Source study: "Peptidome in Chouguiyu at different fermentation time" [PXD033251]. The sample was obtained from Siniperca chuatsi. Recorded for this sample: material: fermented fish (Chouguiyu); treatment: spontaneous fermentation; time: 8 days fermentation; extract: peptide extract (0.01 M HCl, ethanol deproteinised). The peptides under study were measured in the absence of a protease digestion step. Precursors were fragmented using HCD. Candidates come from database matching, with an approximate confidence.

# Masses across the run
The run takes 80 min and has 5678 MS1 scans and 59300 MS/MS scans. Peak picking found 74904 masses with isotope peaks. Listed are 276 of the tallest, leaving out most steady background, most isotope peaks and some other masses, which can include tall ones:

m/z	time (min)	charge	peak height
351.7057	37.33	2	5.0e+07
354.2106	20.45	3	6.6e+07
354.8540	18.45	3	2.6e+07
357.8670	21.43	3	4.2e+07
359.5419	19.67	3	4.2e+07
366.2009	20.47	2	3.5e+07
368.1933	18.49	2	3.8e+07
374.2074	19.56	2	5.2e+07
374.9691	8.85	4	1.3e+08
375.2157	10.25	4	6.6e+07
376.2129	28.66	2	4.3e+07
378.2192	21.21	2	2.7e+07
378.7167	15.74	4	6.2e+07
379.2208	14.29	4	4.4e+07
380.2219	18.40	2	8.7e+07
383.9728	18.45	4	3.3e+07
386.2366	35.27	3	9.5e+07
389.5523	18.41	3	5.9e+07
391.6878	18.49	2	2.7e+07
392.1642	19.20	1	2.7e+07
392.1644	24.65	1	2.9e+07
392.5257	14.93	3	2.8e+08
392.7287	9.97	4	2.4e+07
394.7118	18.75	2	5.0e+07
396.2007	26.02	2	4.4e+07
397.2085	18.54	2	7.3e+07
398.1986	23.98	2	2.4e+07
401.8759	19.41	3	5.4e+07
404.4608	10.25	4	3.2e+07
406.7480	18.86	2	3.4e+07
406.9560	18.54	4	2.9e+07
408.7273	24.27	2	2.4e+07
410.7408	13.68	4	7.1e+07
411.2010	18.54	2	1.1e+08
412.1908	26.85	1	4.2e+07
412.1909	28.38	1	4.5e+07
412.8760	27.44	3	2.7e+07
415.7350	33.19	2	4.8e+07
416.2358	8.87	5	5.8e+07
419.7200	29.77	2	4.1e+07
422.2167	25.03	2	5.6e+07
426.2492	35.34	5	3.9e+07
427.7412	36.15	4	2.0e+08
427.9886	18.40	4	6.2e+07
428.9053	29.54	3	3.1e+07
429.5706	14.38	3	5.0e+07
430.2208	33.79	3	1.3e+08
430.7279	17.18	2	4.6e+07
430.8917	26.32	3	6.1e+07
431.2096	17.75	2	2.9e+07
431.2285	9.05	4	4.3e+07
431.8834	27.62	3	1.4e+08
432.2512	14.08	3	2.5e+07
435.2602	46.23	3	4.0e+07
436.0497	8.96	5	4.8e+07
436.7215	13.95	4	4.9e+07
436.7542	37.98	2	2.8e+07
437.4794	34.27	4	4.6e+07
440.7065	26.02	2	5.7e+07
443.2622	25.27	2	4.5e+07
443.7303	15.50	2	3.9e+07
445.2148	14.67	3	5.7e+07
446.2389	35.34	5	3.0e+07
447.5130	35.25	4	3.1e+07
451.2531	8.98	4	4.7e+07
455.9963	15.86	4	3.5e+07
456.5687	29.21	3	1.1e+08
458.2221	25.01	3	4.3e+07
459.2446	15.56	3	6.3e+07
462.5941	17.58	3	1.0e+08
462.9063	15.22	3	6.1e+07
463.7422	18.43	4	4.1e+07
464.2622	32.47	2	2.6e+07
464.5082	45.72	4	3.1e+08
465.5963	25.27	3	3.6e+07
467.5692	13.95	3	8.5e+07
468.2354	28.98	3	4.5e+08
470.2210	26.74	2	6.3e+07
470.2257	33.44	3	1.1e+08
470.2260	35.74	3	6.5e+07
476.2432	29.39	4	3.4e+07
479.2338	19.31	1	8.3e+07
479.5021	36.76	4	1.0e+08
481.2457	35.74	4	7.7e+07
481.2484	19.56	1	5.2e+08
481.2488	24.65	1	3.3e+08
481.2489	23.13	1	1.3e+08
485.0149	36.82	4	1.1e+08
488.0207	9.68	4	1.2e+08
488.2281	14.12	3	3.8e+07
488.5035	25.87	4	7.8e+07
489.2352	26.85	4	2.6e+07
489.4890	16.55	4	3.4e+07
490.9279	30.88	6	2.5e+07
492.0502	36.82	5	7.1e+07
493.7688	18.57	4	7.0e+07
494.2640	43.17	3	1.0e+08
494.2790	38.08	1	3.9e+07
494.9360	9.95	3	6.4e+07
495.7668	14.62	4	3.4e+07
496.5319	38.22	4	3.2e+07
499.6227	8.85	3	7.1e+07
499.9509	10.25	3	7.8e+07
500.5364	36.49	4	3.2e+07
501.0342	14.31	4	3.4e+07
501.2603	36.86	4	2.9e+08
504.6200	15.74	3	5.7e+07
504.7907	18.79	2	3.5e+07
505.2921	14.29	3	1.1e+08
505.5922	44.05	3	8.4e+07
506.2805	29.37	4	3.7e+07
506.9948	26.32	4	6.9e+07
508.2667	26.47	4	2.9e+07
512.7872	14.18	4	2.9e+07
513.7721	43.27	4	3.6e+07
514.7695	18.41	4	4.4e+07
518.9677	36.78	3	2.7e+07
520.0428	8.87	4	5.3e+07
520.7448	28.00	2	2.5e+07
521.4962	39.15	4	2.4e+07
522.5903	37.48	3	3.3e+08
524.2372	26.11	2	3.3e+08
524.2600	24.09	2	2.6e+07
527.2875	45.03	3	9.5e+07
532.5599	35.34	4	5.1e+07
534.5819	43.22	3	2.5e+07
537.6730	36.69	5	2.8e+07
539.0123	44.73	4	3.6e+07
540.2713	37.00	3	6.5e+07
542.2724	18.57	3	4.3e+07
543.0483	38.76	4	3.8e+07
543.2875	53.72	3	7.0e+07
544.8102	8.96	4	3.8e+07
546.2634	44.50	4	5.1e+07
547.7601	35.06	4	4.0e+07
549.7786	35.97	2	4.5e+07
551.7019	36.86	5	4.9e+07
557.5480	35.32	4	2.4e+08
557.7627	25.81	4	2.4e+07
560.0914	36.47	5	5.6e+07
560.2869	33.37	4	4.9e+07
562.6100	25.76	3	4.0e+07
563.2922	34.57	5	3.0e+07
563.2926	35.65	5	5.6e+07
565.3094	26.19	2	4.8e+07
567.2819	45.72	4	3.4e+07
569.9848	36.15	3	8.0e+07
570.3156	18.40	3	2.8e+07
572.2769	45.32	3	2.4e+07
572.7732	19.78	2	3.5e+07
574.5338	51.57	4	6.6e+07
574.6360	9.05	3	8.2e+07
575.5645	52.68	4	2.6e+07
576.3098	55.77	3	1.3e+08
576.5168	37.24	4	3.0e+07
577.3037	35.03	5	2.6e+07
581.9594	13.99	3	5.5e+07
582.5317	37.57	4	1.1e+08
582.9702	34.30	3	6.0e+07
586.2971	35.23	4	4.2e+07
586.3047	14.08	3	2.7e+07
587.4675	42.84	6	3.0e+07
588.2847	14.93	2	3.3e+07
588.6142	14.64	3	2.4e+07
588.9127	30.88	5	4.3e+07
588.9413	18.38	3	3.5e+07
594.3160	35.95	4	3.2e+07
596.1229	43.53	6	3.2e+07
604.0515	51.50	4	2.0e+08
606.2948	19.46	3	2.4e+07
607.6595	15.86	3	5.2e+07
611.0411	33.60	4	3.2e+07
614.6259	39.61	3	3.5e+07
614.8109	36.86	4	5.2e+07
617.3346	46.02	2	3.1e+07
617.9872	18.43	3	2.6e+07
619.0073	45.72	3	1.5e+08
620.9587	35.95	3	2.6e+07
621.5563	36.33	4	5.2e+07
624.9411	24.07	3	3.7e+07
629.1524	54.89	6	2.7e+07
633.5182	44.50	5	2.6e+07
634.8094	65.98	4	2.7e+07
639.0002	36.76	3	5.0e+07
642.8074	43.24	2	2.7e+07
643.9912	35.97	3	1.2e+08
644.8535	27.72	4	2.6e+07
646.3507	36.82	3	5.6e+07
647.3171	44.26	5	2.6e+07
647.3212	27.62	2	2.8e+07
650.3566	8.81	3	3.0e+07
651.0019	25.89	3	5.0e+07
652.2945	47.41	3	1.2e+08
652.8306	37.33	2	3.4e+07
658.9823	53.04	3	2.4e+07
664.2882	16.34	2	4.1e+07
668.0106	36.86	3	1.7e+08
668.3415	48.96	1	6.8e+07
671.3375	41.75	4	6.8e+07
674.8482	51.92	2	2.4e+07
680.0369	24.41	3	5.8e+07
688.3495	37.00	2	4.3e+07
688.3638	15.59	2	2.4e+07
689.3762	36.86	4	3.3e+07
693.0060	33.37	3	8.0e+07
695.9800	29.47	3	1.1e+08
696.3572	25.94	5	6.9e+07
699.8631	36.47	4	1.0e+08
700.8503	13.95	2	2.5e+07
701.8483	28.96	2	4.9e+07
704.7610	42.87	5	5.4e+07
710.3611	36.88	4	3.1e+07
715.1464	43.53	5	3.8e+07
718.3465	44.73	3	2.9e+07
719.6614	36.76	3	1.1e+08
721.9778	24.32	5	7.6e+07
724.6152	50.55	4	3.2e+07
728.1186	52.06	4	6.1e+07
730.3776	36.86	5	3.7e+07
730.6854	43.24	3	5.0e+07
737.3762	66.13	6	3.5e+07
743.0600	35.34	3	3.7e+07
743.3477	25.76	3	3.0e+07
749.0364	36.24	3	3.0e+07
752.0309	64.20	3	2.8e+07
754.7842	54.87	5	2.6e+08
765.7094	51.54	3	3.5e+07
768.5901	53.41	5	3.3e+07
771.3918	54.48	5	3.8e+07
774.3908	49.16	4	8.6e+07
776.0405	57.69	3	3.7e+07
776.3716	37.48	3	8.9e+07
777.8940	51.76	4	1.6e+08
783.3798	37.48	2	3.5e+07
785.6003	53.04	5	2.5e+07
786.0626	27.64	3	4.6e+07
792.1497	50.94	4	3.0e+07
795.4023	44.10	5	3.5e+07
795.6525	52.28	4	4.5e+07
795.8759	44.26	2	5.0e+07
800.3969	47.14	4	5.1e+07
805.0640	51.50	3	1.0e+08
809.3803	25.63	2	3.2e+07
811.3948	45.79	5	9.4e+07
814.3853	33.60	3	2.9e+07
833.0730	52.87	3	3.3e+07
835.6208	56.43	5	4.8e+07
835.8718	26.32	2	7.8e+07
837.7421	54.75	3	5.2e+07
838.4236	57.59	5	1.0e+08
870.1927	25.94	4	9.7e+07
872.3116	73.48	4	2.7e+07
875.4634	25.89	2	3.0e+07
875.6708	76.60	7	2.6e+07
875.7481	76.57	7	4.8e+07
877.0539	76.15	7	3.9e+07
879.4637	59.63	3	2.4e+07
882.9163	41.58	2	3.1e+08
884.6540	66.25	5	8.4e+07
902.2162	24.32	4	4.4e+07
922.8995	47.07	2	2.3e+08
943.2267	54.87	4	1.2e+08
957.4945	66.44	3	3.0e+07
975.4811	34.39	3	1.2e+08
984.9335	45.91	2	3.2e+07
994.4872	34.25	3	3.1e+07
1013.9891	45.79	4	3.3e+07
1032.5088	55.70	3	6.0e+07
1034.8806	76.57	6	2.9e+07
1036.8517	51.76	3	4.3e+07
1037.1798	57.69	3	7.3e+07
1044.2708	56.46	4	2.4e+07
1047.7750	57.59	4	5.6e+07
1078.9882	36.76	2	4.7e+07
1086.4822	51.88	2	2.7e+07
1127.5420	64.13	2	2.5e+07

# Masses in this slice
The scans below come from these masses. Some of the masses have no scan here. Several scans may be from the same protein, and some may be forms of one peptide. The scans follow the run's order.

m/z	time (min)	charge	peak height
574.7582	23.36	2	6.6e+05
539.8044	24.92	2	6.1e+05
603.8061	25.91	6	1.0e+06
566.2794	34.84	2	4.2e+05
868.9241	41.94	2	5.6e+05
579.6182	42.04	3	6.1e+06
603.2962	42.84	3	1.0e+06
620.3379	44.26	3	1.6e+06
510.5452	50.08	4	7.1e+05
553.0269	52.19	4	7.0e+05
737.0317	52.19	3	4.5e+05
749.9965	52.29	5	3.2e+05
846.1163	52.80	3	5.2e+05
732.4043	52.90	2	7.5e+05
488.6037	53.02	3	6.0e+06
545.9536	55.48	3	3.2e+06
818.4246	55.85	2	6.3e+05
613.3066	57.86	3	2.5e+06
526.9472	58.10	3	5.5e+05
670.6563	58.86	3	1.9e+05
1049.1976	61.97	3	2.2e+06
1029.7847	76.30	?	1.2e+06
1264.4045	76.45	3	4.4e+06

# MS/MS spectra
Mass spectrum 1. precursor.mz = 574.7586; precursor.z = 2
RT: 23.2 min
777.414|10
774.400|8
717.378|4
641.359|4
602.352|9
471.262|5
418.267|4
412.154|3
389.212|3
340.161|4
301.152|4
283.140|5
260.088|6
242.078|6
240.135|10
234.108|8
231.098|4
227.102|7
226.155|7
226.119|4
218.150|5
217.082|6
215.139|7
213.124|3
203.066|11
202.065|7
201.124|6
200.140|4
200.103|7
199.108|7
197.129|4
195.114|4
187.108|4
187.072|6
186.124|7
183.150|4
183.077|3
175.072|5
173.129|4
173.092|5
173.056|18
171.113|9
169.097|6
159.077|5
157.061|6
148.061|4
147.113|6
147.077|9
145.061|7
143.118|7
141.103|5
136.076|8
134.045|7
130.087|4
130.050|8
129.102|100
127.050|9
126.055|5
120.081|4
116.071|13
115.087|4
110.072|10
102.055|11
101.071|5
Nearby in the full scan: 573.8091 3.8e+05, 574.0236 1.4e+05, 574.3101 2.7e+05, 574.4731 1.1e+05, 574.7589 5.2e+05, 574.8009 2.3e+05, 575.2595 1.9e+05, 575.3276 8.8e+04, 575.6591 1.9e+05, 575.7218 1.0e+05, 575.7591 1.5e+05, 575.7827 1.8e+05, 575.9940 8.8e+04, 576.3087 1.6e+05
First choice: GDSDGDGKIGID
Confidence: very likely, 90%
Other contenders: none found
Source protein: Parvalbumin (B9VJM3, Siniperca chuatsi)
Interpreted peaks: 134.045 y1, 145.061 a2, 173.056 b2, 242.078 b3-18, 260.088 b3, 602.352 y6, 717.378 y7, 774.400 y8

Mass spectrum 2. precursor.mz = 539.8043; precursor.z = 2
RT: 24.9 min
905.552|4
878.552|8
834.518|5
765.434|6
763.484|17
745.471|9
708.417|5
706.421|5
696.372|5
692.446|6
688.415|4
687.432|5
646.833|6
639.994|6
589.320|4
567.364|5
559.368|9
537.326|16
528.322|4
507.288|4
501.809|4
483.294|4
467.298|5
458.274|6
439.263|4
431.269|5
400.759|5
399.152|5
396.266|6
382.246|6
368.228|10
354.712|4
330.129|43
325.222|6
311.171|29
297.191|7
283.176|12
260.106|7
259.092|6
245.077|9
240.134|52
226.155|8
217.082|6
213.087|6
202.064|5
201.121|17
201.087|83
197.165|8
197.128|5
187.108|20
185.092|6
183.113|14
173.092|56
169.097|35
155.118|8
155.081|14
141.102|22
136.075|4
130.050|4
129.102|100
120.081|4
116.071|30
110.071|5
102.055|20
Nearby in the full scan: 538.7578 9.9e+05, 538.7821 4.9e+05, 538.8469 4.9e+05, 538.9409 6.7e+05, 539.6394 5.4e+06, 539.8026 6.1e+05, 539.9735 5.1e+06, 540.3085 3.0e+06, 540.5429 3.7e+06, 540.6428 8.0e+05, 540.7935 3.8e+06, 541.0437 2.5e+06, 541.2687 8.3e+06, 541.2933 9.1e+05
First choice: unidentified

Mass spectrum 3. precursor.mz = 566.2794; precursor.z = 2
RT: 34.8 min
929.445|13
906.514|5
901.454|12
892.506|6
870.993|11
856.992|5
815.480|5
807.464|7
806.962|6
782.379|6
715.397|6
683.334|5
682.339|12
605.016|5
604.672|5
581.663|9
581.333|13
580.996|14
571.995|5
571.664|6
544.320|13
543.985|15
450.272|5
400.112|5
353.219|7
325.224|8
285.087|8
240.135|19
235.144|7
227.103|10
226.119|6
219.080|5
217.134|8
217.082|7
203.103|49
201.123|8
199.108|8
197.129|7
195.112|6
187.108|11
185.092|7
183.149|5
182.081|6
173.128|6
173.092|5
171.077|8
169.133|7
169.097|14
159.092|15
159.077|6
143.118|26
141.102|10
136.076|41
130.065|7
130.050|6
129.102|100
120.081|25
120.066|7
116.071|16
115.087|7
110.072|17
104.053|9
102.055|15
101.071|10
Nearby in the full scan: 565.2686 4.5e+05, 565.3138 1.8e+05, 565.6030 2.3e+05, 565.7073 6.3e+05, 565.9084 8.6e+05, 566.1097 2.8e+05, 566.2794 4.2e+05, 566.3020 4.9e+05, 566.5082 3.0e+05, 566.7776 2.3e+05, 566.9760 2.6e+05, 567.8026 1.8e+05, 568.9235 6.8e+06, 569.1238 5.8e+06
First choice: no peptide assigned

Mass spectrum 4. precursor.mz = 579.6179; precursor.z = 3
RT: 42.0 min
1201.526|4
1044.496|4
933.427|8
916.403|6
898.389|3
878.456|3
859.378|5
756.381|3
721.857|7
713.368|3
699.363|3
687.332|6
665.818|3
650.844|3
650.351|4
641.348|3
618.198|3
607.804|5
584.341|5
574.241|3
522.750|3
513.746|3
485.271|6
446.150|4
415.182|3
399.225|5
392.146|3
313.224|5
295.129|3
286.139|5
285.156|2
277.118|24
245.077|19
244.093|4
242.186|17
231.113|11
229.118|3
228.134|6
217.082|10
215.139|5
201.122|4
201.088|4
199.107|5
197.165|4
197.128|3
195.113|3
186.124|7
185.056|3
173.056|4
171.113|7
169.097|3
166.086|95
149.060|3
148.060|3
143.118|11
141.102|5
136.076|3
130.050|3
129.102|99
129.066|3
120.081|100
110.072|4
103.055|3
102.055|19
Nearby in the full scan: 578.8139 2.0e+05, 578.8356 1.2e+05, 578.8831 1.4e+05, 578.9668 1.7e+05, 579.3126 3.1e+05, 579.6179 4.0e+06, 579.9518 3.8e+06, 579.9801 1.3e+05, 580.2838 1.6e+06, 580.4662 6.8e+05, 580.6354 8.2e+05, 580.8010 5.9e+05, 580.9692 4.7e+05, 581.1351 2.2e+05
First choice: LKAGDSDGDGKIGIDEF
Confidence: near certain, 99%
Other contenders: none found
Source protein: Parvalbumin (B9VJM3, Siniperca chuatsi)
Interpreted peaks: 102.055 immonium E, 120.081 immonium F, 129.066 int. AG, 143.118 int. IG-28, 166.086 y1, 171.113 int. IG, 173.056 int. GD, 186.124 int. GK, 201.122 int. ID-28, 217.082 int. DE-28, 229.118 int. ID, 242.186 b2, 244.093 int. AGD, 245.077 int. DE, 277.118 y2-18, 286.139 int. GID, 295.129 y2, 313.224 b3, 392.146 y3-18, 399.225 int. IGID, 415.182 int. GIDE, 485.271 b5, 513.746 b11-18^2, 522.750 b11^2, 607.804 b13^2, 687.332 b7, 721.857 b15^2, 859.378 b9, 878.456 y8, 898.389 b10-18, 916.403 b10, 1044.496 b11

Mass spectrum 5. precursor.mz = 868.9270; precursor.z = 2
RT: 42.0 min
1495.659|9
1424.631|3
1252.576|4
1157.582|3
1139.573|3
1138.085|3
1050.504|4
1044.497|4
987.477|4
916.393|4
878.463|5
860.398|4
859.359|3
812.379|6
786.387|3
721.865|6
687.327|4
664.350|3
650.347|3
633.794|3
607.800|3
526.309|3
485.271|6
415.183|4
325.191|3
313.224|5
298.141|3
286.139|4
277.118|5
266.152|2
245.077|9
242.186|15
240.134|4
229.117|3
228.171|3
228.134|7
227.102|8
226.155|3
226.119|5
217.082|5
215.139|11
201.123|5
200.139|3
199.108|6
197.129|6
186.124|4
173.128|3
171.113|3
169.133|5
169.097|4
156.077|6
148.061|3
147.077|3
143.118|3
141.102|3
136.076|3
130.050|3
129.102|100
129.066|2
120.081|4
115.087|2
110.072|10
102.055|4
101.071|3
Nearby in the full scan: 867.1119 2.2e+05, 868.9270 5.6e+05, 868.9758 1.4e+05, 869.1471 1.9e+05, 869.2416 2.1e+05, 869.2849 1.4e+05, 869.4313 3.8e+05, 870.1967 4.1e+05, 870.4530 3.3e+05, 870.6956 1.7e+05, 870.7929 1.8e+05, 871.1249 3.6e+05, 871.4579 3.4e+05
The same neutral mass as scan 4, in a different charge state and at about the same time. The peaks in common include that scan's b3, b5, b7, b10, b11, b13^2, b15^2 and y8.
First choice: LKAGDSDGDGKIGIDEF
Confidence: near certain, 99%
Other contenders: none found
Source protein: Parvalbumin (B9VJM3, Siniperca chuatsi)
Interpreted peaks: 102.055 immonium E, 120.081 immonium F, 242.186 b2, 277.118 y2-18, 286.139 int. GID, 313.224 b3, 415.183 int. GIDE, 485.271 b5, 607.800 b13^2, 664.350 b14^2, 687.327 b7, 721.865 b15^2, 786.387 b16^2, 812.379 y16^2, 860.398 precursor-17^2, 878.463 y8, 916.393 b10, 1044.497 b11, 1050.504 y10, 1139.573 b12-18, 1157.582 b12, 1252.576 y12, 1424.631 y14, 1495.659 y15

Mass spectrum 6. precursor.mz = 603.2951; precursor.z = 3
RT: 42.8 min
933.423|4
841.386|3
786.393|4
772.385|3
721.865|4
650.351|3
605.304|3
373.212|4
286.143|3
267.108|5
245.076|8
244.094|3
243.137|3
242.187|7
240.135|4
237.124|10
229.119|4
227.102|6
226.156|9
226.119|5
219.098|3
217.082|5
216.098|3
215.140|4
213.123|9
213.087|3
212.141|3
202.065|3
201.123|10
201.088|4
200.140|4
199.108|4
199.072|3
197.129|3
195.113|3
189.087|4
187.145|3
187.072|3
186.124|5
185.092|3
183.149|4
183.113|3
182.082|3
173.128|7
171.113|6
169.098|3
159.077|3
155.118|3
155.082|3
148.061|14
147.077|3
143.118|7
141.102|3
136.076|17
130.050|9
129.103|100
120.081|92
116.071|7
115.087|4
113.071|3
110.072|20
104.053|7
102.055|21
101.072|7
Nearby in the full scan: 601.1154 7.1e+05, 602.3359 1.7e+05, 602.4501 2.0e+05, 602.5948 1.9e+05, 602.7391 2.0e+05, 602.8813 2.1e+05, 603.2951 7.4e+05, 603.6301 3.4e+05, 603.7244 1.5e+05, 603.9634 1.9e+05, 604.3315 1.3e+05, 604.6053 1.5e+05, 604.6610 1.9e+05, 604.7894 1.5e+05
Compared with scan 5, the neutral mass is about 71.02 Da heavier. Recurring here: that scan's b2, b15^2 and b16^2.
First choice: LKAGDSDGDGKIGIDEFA
Confidence: toss-up, 60%
Other contenders: none found
Source protein: Parvalbumin (B9VJM3, Siniperca chuatsi), if the peptide is right
Interpreted peaks: 102.055 immonium E, 120.081 immonium F, 237.124 y2, 242.187 b2, 243.137 b5^2, 244.094 int. AGD, 286.143 int. GID, 721.865 b15^2, 786.393 b16^2

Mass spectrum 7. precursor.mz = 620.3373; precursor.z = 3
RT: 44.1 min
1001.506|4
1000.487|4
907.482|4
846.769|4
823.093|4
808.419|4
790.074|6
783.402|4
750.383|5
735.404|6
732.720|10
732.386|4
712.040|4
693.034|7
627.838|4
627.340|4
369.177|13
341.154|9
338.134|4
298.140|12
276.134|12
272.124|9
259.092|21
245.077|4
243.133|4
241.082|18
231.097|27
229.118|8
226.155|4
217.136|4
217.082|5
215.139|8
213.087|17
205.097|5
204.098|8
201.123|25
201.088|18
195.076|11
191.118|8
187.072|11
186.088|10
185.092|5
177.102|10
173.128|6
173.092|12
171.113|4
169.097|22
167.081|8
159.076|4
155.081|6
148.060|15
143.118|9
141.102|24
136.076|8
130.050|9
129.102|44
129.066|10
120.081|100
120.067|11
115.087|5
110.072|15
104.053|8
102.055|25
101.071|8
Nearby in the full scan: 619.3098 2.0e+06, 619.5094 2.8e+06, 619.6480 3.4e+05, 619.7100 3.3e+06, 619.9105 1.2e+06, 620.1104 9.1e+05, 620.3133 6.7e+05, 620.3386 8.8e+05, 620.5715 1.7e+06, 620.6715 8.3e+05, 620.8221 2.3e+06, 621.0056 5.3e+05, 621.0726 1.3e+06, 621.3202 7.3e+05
First choice: no confident match

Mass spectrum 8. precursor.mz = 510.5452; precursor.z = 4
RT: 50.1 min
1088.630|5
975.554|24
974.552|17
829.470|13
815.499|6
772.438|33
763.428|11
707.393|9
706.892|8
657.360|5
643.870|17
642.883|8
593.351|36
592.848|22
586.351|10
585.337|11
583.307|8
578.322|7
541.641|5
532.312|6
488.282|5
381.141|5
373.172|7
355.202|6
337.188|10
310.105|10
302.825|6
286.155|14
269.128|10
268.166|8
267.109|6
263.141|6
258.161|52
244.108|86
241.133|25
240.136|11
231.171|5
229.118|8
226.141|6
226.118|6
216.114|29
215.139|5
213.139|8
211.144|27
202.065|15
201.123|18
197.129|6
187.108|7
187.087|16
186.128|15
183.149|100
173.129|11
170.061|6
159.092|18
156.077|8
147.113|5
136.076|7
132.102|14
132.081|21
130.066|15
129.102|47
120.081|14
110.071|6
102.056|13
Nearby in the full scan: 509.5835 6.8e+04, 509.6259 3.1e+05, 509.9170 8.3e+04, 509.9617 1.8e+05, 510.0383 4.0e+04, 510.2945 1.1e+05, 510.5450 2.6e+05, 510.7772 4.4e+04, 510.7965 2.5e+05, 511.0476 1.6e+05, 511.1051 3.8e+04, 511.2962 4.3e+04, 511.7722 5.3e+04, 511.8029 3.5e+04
First choice: not identified

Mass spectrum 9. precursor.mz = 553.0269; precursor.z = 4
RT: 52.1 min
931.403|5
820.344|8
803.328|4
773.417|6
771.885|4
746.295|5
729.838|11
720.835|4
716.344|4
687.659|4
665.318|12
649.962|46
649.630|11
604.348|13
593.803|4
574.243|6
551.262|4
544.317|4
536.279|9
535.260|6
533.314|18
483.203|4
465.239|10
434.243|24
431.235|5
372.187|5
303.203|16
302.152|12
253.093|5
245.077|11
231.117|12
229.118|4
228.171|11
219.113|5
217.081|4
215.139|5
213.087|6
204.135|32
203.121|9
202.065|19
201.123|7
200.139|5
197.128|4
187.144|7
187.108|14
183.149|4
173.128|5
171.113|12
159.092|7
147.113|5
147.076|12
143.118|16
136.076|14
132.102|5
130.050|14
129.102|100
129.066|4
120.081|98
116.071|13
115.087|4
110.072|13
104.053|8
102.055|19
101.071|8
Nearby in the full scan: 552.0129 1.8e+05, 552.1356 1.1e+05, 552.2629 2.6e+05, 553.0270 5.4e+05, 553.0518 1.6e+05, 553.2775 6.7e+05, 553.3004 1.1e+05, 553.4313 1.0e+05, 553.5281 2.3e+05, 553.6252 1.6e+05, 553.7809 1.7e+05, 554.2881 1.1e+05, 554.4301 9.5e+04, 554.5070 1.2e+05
First choice: KAGDSDGDGKIGIDEFAVMVKG
Confidence: near certain, 99%
Other contenders: none found
Source protein: Parvalbumin (B9VJM3, Siniperca chuatsi)
Interpreted peaks: 102.055 immonium E, 104.053 immonium M, 120.081 b3-18^2, 187.108 y2-17, 200.139 b2, 204.135 y2, 302.152 int. AVM, 303.203 y3, 372.187 b4, 434.243 y4, 533.314 y5, 551.262 b12^2, 574.243 b6, 604.348 y6, 665.318 b14^2, 720.835 b15-18^2, 729.838 b15^2, 746.295 b8, 931.403 b10

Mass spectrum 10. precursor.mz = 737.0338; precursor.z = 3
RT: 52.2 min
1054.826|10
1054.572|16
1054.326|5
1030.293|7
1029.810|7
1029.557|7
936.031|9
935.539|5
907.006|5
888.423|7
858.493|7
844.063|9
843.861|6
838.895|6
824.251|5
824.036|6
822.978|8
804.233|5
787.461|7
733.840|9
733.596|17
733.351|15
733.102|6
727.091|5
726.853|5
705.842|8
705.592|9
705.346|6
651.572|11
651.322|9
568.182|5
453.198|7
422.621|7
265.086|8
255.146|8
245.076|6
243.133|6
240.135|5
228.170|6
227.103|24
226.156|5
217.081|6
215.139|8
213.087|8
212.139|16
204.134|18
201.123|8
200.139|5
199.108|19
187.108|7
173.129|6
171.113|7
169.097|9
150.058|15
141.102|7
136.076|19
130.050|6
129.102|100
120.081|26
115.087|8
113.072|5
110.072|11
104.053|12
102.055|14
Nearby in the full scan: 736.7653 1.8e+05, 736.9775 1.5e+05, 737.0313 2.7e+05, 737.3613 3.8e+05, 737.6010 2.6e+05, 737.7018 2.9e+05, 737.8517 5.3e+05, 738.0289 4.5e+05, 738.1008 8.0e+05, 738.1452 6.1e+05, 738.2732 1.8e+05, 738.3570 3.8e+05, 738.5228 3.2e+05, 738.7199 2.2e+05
First choice: KAGDSDGDGKIGIDEFAVMVKG
Confidence: toss-up, 60%
Other contenders: none found
Source protein: Parvalbumin (B9VJM3, Siniperca chuatsi), if the peptide is right
Interpreted peaks: 102.055 immonium E, 104.053 immonium M, 120.081 b3-18^2, 187.108 y2-17, 200.139 b2, 204.134 y2, 240.135 b3-17, 838.895 b17^2, 888.423 b18^2

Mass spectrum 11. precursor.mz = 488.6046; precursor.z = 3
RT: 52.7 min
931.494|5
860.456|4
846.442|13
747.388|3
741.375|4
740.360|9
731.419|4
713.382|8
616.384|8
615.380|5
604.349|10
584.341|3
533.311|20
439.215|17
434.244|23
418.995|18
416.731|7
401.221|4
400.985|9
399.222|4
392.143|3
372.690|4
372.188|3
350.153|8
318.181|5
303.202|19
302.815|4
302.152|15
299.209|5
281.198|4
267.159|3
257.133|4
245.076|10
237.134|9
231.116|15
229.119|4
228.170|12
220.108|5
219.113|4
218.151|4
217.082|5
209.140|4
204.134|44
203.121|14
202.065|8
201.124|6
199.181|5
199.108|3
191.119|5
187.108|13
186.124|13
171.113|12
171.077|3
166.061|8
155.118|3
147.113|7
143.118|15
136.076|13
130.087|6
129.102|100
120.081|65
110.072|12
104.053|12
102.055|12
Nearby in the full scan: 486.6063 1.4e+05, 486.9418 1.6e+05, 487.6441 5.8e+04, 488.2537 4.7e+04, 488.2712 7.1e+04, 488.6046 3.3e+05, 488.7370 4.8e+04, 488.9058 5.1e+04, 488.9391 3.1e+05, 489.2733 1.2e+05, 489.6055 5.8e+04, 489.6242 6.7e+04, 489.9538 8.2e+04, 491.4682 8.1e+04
Relative to scan 9, the neutral mass is about 745.29 Da lighter. Shared peaks include scan 9's y2, y3, y4, y5 and y6.
First choice: GKIGIDEFAVMVKG
Confidence: near certain, 99%
Other contenders: none found
Source protein: Parvalbumin (B9VJM3, Siniperca chuatsi)
Interpreted peaks: 102.055 immonium E, 104.053 immonium M, 120.081 immonium F, 186.124 b2, 187.108 y2-17, 204.134 y2, 267.159 y5^2, 281.198 b3-18, 299.209 b3, 302.152 int. AVM, 303.202 y3, 318.181 int. FAV, 392.143 int. DEF, 399.222 int. IGID, 401.221 int. AVMV, 434.244 y4, 533.311 y5, 584.341 b6, 604.349 y6, 713.382 b7, 860.456 b8, 931.494 b9

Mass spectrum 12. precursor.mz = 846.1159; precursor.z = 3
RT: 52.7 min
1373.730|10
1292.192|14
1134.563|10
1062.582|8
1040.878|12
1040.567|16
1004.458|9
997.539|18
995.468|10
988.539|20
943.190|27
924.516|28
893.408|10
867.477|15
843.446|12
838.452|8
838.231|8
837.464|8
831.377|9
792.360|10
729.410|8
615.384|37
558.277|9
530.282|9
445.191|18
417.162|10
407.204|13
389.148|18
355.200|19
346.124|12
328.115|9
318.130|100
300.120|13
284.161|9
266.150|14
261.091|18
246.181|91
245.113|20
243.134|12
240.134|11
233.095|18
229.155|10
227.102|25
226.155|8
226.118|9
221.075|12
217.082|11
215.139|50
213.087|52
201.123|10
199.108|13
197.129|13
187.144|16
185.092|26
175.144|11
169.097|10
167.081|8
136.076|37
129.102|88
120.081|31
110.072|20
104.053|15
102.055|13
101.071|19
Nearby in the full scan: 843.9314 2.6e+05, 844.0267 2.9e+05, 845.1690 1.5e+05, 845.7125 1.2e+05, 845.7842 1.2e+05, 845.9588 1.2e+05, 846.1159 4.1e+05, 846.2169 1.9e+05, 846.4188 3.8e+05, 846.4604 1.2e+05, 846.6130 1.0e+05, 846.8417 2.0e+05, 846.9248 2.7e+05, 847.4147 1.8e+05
First choice: unknown

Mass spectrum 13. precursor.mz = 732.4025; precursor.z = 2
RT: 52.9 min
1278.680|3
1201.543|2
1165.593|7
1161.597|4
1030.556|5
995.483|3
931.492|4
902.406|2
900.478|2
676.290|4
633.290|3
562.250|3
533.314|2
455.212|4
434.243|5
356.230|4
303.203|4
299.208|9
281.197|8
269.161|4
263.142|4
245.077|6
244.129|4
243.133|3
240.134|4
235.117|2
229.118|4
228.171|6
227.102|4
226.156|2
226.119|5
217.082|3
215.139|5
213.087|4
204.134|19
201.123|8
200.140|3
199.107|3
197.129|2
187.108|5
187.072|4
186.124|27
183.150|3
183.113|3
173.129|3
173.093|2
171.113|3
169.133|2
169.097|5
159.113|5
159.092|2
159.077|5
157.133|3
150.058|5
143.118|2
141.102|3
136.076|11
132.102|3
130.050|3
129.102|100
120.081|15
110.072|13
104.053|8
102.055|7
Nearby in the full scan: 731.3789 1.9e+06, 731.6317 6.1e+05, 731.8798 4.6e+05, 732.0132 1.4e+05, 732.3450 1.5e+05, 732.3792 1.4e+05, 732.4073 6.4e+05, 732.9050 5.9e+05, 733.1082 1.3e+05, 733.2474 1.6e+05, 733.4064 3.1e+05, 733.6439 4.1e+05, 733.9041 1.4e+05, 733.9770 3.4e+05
Same neutral mass as scan 11, at another charge and at about the same time. The peaks in common include that scan's b2, b3, b9, y2, y3, y4 and y5.
First choice: GKIGIDEFAVMVKG
Confidence: near certain, 99%
Other contenders: none found
Source protein: Parvalbumin (B9VJM3, Siniperca chuatsi)
Interpreted peaks: 102.055 immonium E, 104.053 immonium M, 120.081 immonium F, 169.097 b2-17, 186.124 b2, 187.108 y2-17, 204.134 y2, 281.197 b3-18, 299.208 b3, 303.203 y3, 356.230 b4, 434.243 y4, 533.314 y5, 931.492 b9, 995.483 y9, 1030.556 b10, 1161.597 b11, 1165.593 y11, 1278.680 y12

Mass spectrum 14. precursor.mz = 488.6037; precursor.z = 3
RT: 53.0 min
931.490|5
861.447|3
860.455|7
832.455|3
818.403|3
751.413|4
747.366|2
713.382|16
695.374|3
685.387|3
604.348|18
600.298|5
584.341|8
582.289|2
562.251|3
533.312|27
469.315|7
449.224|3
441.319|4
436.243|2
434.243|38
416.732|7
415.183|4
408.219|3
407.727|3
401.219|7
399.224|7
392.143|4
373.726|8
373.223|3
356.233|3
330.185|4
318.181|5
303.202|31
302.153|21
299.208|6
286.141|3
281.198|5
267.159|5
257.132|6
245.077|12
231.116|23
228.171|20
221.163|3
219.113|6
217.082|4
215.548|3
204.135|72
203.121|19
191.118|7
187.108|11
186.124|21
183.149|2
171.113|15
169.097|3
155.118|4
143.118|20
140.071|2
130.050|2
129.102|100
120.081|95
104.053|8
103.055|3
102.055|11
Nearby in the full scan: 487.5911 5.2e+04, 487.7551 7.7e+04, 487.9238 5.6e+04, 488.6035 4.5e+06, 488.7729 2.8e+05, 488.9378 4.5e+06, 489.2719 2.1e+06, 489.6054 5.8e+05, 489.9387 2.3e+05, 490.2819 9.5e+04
The same neutral mass as scan 13, at another charge and at about the same time. Shared peaks include that scan's b2, b3, b4, b9, y2, y3, y4 and y5.
First choice: GKIGIDEFAVMVKG
Confidence: near certain, 99%
Other contenders: none found
Source protein: Parvalbumin (B9VJM3, Siniperca chuatsi)
Interpreted peaks: 102.055 immonium E, 104.053 immonium M, 120.081 immonium F, 143.118 int. IG-28, 169.097 b2-17, 171.113 int. IG, 186.124 b2, 187.108 y2-17, 191.118 int. FA-28, 203.121 int. VM-28, 204.135 y2, 217.082 int. DE-28, 219.113 int. FA, 228.171 int. VK, 231.116 int. VM, 245.077 int. DE, 267.159 y5^2, 281.198 b3-18, 286.141 int. GID, 299.208 b3, 302.153 int. AVM, 303.202 y3, 318.181 int. FAV, 330.185 int. VMV, 356.233 b4, 392.143 int. DEF, 399.224 int. IGID, 401.219 int. AVMV, 415.183 int. GIDE, 434.243 y4, 441.319 a5, 449.224 int. FAVM, 469.315 b5, 533.312 y5, 584.341 b6, 604.348 y6, 685.387 a7, 695.374 b7-18, 713.382 b7, 751.413 y7, 832.455 a8, 860.455 b8, 931.490 b9

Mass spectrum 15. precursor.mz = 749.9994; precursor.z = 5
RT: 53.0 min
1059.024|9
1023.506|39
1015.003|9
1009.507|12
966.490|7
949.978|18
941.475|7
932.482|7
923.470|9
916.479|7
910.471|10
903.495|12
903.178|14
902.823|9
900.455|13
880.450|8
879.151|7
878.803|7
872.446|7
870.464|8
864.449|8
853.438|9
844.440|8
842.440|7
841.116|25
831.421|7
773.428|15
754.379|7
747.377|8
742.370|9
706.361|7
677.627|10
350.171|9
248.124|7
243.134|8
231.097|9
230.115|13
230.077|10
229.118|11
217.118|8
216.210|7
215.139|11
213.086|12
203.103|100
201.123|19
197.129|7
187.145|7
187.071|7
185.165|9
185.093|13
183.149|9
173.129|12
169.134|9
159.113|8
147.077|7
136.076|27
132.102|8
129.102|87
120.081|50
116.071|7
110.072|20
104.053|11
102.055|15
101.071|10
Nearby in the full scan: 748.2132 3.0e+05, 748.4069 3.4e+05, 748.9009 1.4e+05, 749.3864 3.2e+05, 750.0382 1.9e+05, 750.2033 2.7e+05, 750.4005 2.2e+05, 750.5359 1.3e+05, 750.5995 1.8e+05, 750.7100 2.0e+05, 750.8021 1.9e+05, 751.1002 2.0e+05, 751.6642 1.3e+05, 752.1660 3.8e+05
First choice: none found

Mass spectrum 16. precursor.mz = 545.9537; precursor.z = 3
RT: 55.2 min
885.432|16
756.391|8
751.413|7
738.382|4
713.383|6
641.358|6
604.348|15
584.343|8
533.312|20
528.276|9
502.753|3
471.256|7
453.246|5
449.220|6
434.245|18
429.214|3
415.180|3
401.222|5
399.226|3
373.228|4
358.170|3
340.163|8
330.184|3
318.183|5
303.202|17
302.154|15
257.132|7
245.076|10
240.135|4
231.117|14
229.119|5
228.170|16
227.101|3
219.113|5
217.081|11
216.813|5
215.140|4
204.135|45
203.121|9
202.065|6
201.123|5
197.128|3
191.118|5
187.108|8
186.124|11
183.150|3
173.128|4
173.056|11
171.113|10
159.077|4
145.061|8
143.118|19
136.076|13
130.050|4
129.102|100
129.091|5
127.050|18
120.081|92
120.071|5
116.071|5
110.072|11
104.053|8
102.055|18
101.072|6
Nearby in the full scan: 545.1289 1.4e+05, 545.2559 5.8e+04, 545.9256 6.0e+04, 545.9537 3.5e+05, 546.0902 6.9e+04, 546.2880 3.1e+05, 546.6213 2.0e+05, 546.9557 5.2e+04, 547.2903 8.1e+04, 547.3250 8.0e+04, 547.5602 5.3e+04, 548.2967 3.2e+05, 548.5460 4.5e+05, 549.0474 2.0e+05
Compared with scan 11, this peptide measures about 172.05 Da heavier. Shared peaks include scan 11's y2, y3, y4, y5 and y6. Moved by the same mass: scan 11's b2 to 358.170 (b4 here), b3 to 471.256 (b5 here), b6 to 756.391 (b8 here), b7 to 885.432 (b9 here).
First choice: GDGKIGIDEFAVMVKG
Confidence: near certain, 99%
Other contenders: none found
Source protein: Parvalbumin (B9VJM3, Siniperca chuatsi)
Interpreted peaks: 102.055 immonium E, 104.053 immonium M, 120.081 immonium F, 143.118 int. IG-28, 145.061 a2, 171.113 int. IG, 173.056 b2, 186.124 y2-18, 187.108 y2-17, 191.118 int. FA-28, 201.123 int. ID-28, 203.121 int. VM-28, 204.135 y2, 217.081 int. DE-28, 219.113 int. FA, 228.170 int. VK, 229.119 int. ID, 231.117 int. VM, 245.076 int. DE, 302.154 int. AVM, 303.202 y3, 318.183 int. FAV, 330.184 int. VMV, 340.163 b4-18, 358.170 b4, 399.226 int. IGID, 401.222 int. AVMV, 415.180 int. GIDE, 434.245 y4, 449.220 int. FAVM, 453.246 b5-18, 471.256 b5, 528.276 b6, 533.312 y5, 604.348 y6, 641.358 b7, 738.382 b8-18, 751.413 y7, 756.391 b8, 885.432 b9

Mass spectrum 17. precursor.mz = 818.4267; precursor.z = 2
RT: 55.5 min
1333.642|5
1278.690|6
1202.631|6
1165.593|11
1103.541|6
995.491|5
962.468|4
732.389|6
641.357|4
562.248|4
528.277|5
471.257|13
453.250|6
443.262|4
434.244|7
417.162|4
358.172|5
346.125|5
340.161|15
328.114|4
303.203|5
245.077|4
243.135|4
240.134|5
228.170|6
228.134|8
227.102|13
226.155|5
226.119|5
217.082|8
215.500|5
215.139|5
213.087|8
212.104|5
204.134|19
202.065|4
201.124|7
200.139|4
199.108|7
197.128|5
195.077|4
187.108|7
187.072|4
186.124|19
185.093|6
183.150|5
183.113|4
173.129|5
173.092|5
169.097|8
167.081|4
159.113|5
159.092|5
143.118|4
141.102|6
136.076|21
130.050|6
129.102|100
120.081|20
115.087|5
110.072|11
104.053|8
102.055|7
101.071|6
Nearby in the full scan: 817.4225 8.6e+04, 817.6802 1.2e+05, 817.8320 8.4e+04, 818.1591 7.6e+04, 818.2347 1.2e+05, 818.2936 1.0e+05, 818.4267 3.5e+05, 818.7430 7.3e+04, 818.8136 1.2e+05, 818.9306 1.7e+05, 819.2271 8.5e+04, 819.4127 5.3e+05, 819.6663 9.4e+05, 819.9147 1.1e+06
The same neutral mass as scan 16, at another charge and at about the same time. Recurring here: scan 16's b4, b5, b6, b7, y2, y3 and y4.
First choice: GDGKIGIDEFAVMVKG
Confidence: near certain, 99%
Other contenders: none found
Source protein: Parvalbumin (B9VJM3, Siniperca chuatsi)
Interpreted peaks: 102.055 immonium E, 104.053 immonium M, 120.081 immonium F, 186.124 y2-18, 187.108 y2-17, 204.134 y2, 303.203 y3, 340.161 b4-18, 358.172 b4, 434.244 y4, 443.262 a5, 453.250 b5-18, 471.257 b5, 528.277 b6, 641.357 b7, 995.491 y9, 1103.541 b11, 1165.593 y11, 1278.690 y12, 1333.642 b13

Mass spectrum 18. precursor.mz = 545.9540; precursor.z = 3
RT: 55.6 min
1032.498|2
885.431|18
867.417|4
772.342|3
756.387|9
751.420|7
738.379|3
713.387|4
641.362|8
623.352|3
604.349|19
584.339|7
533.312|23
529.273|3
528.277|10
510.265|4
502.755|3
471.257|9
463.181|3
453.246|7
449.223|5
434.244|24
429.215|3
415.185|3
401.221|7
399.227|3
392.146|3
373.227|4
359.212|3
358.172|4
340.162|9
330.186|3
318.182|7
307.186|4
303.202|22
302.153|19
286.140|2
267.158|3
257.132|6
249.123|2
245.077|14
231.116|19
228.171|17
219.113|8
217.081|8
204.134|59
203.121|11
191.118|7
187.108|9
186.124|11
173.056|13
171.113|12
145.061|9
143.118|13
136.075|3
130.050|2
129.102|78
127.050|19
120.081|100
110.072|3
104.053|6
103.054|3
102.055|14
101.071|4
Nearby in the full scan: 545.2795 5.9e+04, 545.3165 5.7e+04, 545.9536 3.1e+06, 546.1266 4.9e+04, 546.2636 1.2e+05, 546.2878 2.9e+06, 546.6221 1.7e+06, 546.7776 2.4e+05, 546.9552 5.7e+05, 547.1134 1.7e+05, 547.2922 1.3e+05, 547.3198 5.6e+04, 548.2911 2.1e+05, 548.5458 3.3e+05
The same precursor as scan 16 and at about the same time. Recurring here: that scan's b8, b9, y2, y3, y4, y5, y6 and y7.
First choice: GDGKIGIDEFAVMVKG
Confidence: near certain, 99%
Other contenders: none found
Source protein: Parvalbumin (B9VJM3, Siniperca chuatsi)
Interpreted peaks: 102.055 immonium E, 104.053 immonium M, 120.081 immonium F, 143.118 int. IG-28, 145.061 a2, 171.113 int. IG, 173.056 b2, 186.124 y2-18, 187.108 y2-17, 191.118 int. FA-28, 203.121 int. VM-28, 204.134 y2, 217.081 int. DE-28, 219.113 int. FA, 228.171 int. VK, 231.116 int. VM, 245.077 int. DE, 267.158 y5^2, 286.140 int. GID, 302.153 int. AVM, 303.202 y3, 318.182 int. FAV, 330.186 int. VMV, 340.162 b4-18, 358.172 b4, 359.212 int. MVK, 392.146 int. DEF, 401.221 int. AVMV, 415.185 int. GIDE, 434.244 y4, 449.223 int. FAVM, 453.246 b5-18, 463.181 int. DEFA, 471.257 b5, 510.265 b6-18, 528.277 b6, 533.312 y5, 604.349 y6, 623.352 b7-18, 641.362 b7, 738.379 b8-18, 751.420 y7, 756.387 b8, 867.417 b9-18, 885.431 b9, 1032.498 b10

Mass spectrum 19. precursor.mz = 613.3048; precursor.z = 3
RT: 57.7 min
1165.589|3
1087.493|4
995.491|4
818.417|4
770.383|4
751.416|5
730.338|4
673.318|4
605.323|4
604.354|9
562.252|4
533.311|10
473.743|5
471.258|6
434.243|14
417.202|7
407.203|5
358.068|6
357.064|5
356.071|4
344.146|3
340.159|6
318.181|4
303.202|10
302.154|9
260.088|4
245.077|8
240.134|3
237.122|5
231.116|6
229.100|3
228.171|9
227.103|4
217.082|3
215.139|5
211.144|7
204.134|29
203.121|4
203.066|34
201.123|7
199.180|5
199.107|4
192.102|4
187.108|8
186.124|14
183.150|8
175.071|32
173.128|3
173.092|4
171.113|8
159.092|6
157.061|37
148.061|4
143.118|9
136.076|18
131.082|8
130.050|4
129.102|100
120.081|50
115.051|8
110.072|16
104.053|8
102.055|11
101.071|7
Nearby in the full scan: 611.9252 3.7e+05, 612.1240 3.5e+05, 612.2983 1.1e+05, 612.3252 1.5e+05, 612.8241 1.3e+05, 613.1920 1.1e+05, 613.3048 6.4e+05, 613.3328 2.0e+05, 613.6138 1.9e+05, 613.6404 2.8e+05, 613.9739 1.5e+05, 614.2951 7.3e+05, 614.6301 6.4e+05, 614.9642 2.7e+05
Relative to scan 18, the neutral mass is about 202.05 Da heavier. Recurring here: that scan's y2, y3, y4, y5, y6 and y7. Shifted by that mass: that scan's b5 to 673.318 (b7 here), b6 to 730.338 (b8 here), b9 to 1087.493 (b11 here).
First choice: SDGDGKIGIDEFAVMVKG
Confidence: near certain, 99%
Other contenders: none found
Source protein: Parvalbumin (B9VJM3, Siniperca chuatsi)
Interpreted peaks: 102.055 immonium E, 104.053 immonium M, 120.081 immonium F, 175.071 a2, 186.124 y2-18, 187.108 y2-17, 203.066 b2, 204.134 y2, 260.088 b3, 302.154 int. AVM, 303.202 y3, 318.181 int. FAV, 434.243 y4, 533.311 y5, 604.354 y6, 673.318 b7, 730.338 b8, 751.416 y7, 818.417 y16^2, 995.491 y9, 1087.493 b11, 1165.589 y11

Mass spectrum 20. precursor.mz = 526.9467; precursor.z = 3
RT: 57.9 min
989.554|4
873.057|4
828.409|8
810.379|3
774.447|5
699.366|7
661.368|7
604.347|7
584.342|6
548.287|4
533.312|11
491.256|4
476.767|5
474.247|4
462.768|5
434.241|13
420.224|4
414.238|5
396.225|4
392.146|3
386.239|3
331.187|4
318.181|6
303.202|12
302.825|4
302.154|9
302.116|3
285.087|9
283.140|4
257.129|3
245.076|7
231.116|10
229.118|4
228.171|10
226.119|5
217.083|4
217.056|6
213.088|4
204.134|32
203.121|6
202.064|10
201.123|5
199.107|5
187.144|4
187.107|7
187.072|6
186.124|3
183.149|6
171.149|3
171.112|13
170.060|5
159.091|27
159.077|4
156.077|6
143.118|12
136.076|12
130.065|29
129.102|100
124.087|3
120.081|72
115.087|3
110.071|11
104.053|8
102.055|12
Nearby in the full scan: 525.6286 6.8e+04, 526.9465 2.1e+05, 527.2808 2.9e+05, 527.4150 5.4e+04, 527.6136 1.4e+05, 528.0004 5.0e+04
Against scan 17, this peptide measures about 57.02 Da lighter. The peaks in common include that scan's y2, y3 and y4. Shifted by that mass: scan 17's b5 to 414.238 (b4 here), b7 to 584.342 (b6 here).
First choice: DGKIGIDEFAVMVKG
Confidence: near certain, 99%
Other contenders: none found
Source protein: Parvalbumin (B9VJM3, Siniperca chuatsi)
Interpreted peaks: 102.055 immonium E, 104.053 immonium M, 120.081 immonium F, 186.124 y2-18, 187.107 y2-17, 199.107 b4-17^2, 204.134 y2, 283.140 b3-18, 302.154 int. AVM, 303.202 y3, 318.181 int. FAV, 386.239 a4, 392.146 int. DEF, 396.225 b4-18, 414.238 b4, 434.241 y4, 533.312 y5, 584.342 b6, 604.347 y6, 699.366 b7, 828.409 b8

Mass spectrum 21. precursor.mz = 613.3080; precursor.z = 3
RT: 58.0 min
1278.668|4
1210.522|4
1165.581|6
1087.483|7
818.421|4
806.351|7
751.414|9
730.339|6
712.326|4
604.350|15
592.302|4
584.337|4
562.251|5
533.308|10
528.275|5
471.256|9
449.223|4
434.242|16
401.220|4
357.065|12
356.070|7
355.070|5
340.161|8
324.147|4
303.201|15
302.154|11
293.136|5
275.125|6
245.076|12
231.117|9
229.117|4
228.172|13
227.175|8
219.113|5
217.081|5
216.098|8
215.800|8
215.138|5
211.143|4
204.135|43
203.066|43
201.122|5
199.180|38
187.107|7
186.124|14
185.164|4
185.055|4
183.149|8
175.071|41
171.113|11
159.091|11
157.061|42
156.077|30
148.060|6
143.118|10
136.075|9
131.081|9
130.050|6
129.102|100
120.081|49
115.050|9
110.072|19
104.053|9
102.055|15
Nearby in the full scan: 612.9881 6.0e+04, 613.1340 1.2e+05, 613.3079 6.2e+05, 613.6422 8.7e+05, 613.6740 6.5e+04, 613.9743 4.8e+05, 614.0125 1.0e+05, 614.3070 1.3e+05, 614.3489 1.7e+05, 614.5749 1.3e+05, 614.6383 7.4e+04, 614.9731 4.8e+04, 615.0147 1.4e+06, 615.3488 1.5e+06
The same precursor as scan 19 and at about the same time. Shared peaks include scan 19's y2, y3, y4, y5, y6, y7, y11 and y16^2.
First choice: SDGDGKIGIDEFAVMVKG
Confidence: near certain, 99%
Other contenders: none found
Source protein: Parvalbumin (B9VJM3, Siniperca chuatsi)
Interpreted peaks: 102.055 immonium E, 104.053 immonium M, 120.081 immonium F, 175.071 a2, 185.055 b2-18, 186.124 y2-18, 187.107 y2-17, 203.066 b2, 204.135 y2, 302.154 int. AVM, 303.201 y3, 401.220 int. AVMV, 434.242 y4, 449.223 int. FAVM, 533.308 y5, 604.350 y6, 712.326 b8-18, 730.339 b8, 751.414 y7, 818.421 y16^2, 1087.483 b11, 1165.581 y11, 1278.668 y12

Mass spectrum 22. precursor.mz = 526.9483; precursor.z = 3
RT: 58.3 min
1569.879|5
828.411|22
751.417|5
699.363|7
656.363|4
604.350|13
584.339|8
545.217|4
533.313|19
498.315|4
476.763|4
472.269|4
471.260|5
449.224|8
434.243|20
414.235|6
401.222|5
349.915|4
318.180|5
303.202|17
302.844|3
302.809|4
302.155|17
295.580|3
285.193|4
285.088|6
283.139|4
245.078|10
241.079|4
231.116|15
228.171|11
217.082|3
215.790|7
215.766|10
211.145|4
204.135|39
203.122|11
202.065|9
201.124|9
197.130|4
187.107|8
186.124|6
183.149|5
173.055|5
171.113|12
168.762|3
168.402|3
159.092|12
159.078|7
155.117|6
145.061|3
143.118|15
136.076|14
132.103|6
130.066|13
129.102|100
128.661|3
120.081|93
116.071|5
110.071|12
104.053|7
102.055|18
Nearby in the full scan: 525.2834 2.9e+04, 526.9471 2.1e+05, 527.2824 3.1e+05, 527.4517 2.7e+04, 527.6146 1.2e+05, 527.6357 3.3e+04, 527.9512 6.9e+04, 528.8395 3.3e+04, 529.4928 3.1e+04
Same precursor as scan 20 and at about the same time. Recurring here: scan 20's b6, b7, b8, y2, y3, y4, y5 and y6.
First choice: DGKIGIDEFAVMVKG
Confidence: near certain, 99%
Other contenders: none found
Source protein: Parvalbumin (B9VJM3, Siniperca chuatsi)
Interpreted peaks: 102.055 immonium E, 104.053 immonium M, 120.081 immonium F, 143.118 int. IG-28, 145.061 a2, 171.113 int. IG, 173.055 b2, 186.124 y2-18, 187.107 y2-17, 203.122 int. VM-28, 204.135 y2, 217.082 int. DE-28, 228.171 int. VK, 231.116 int. VM, 245.078 int. DE, 283.139 b3-18, 285.193 y3-18, 302.155 int. AVM, 303.202 y3, 318.180 int. FAV, 401.222 int. AVMV, 414.235 b4, 434.243 y4, 449.224 int. FAVM, 471.260 b5, 533.313 y5, 584.339 b6, 604.350 y6, 699.363 b7, 751.417 y7, 828.411 b8

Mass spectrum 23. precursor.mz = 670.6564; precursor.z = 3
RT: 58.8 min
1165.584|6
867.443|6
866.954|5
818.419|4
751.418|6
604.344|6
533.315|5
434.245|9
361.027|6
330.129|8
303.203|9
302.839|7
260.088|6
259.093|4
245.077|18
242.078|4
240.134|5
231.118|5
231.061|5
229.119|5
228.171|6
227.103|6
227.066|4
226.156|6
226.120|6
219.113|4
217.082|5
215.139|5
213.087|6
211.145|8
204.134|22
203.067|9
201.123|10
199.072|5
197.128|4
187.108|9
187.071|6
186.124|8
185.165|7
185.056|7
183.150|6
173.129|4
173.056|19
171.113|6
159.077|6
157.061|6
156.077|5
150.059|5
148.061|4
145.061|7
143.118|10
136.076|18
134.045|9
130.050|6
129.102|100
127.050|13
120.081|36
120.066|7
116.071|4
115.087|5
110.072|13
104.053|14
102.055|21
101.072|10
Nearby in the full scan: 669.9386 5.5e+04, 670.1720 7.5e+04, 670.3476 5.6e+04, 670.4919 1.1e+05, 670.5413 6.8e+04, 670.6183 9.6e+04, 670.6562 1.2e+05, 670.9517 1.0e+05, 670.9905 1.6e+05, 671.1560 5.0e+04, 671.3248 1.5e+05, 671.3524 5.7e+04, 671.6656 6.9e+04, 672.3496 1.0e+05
Relative to scan 21, the neutral mass is about 172.05 Da heavier. The peaks in common include scan 21's y2, y3, y4, y5, y6, y7, y11 and y16^2.
First choice: GDSDGDGKIGIDEFAVMVKG
Confidence: near certain, 99%
Other contenders: none found
Source protein: Parvalbumin (B9VJM3, Siniperca chuatsi)
Interpreted peaks: 102.055 immonium E, 104.053 immonium M, 120.081 immonium F, 145.061 a2, 173.056 b2, 186.124 y2-18, 187.108 y2-17, 204.134 y2, 242.078 b3-18, 260.088 b3, 303.203 y3, 434.245 y4, 533.315 y5, 604.344 y6, 751.418 y7, 818.419 y16^2, 1165.584 y11

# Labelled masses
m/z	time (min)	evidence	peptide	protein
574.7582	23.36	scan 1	GDSDGDGKIGID	Parvalbumin (B9VJM3)
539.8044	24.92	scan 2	unassigned	-
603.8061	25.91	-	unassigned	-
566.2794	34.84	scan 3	unassigned	-
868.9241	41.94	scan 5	LKAGDSDGDGKIGIDEF	Parvalbumin (B9VJM3)
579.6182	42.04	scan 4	LKAGDSDGDGKIGIDEF	Parvalbumin (B9VJM3)
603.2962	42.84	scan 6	LKAGDSDGDGKIGIDEFA (uncertain)	Parvalbumin (B9VJM3), if the peptide is right
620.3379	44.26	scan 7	unassigned	-
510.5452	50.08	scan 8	unassigned	-
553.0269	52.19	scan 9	KAGDSDGDGKIGIDEFAVMVKG	Parvalbumin (B9VJM3)
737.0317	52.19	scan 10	KAGDSDGDGKIGIDEFAVMVKG (uncertain)	Parvalbumin (B9VJM3), if the peptide is right
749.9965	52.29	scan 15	unassigned	-
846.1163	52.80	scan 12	unassigned	-
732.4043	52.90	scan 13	GKIGIDEFAVMVKG	Parvalbumin (B9VJM3)
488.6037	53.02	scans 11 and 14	GKIGIDEFAVMVKG	Parvalbumin (B9VJM3)
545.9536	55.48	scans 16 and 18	GDGKIGIDEFAVMVKG	Parvalbumin (B9VJM3)
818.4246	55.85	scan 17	GDGKIGIDEFAVMVKG	Parvalbumin (B9VJM3)
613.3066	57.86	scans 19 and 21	SDGDGKIGIDEFAVMVKG	Parvalbumin (B9VJM3)
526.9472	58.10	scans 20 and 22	DGKIGIDEFAVMVKG	Parvalbumin (B9VJM3)
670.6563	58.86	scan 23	GDSDGDGKIGIDEFAVMVKG	Parvalbumin (B9VJM3)
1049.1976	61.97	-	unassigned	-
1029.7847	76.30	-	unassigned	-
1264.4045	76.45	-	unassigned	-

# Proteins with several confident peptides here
- Scans 1, 4, 5, 9, 11, 13, 14, 16, 17, 18, 19, 20, 21, 22 and 23: 8 peptides of Parvalbumin (B9VJM3, Siniperca chuatsi). These scans cover residues 87-109 of its 109 residues. Scans 6 and 10 may belong here too.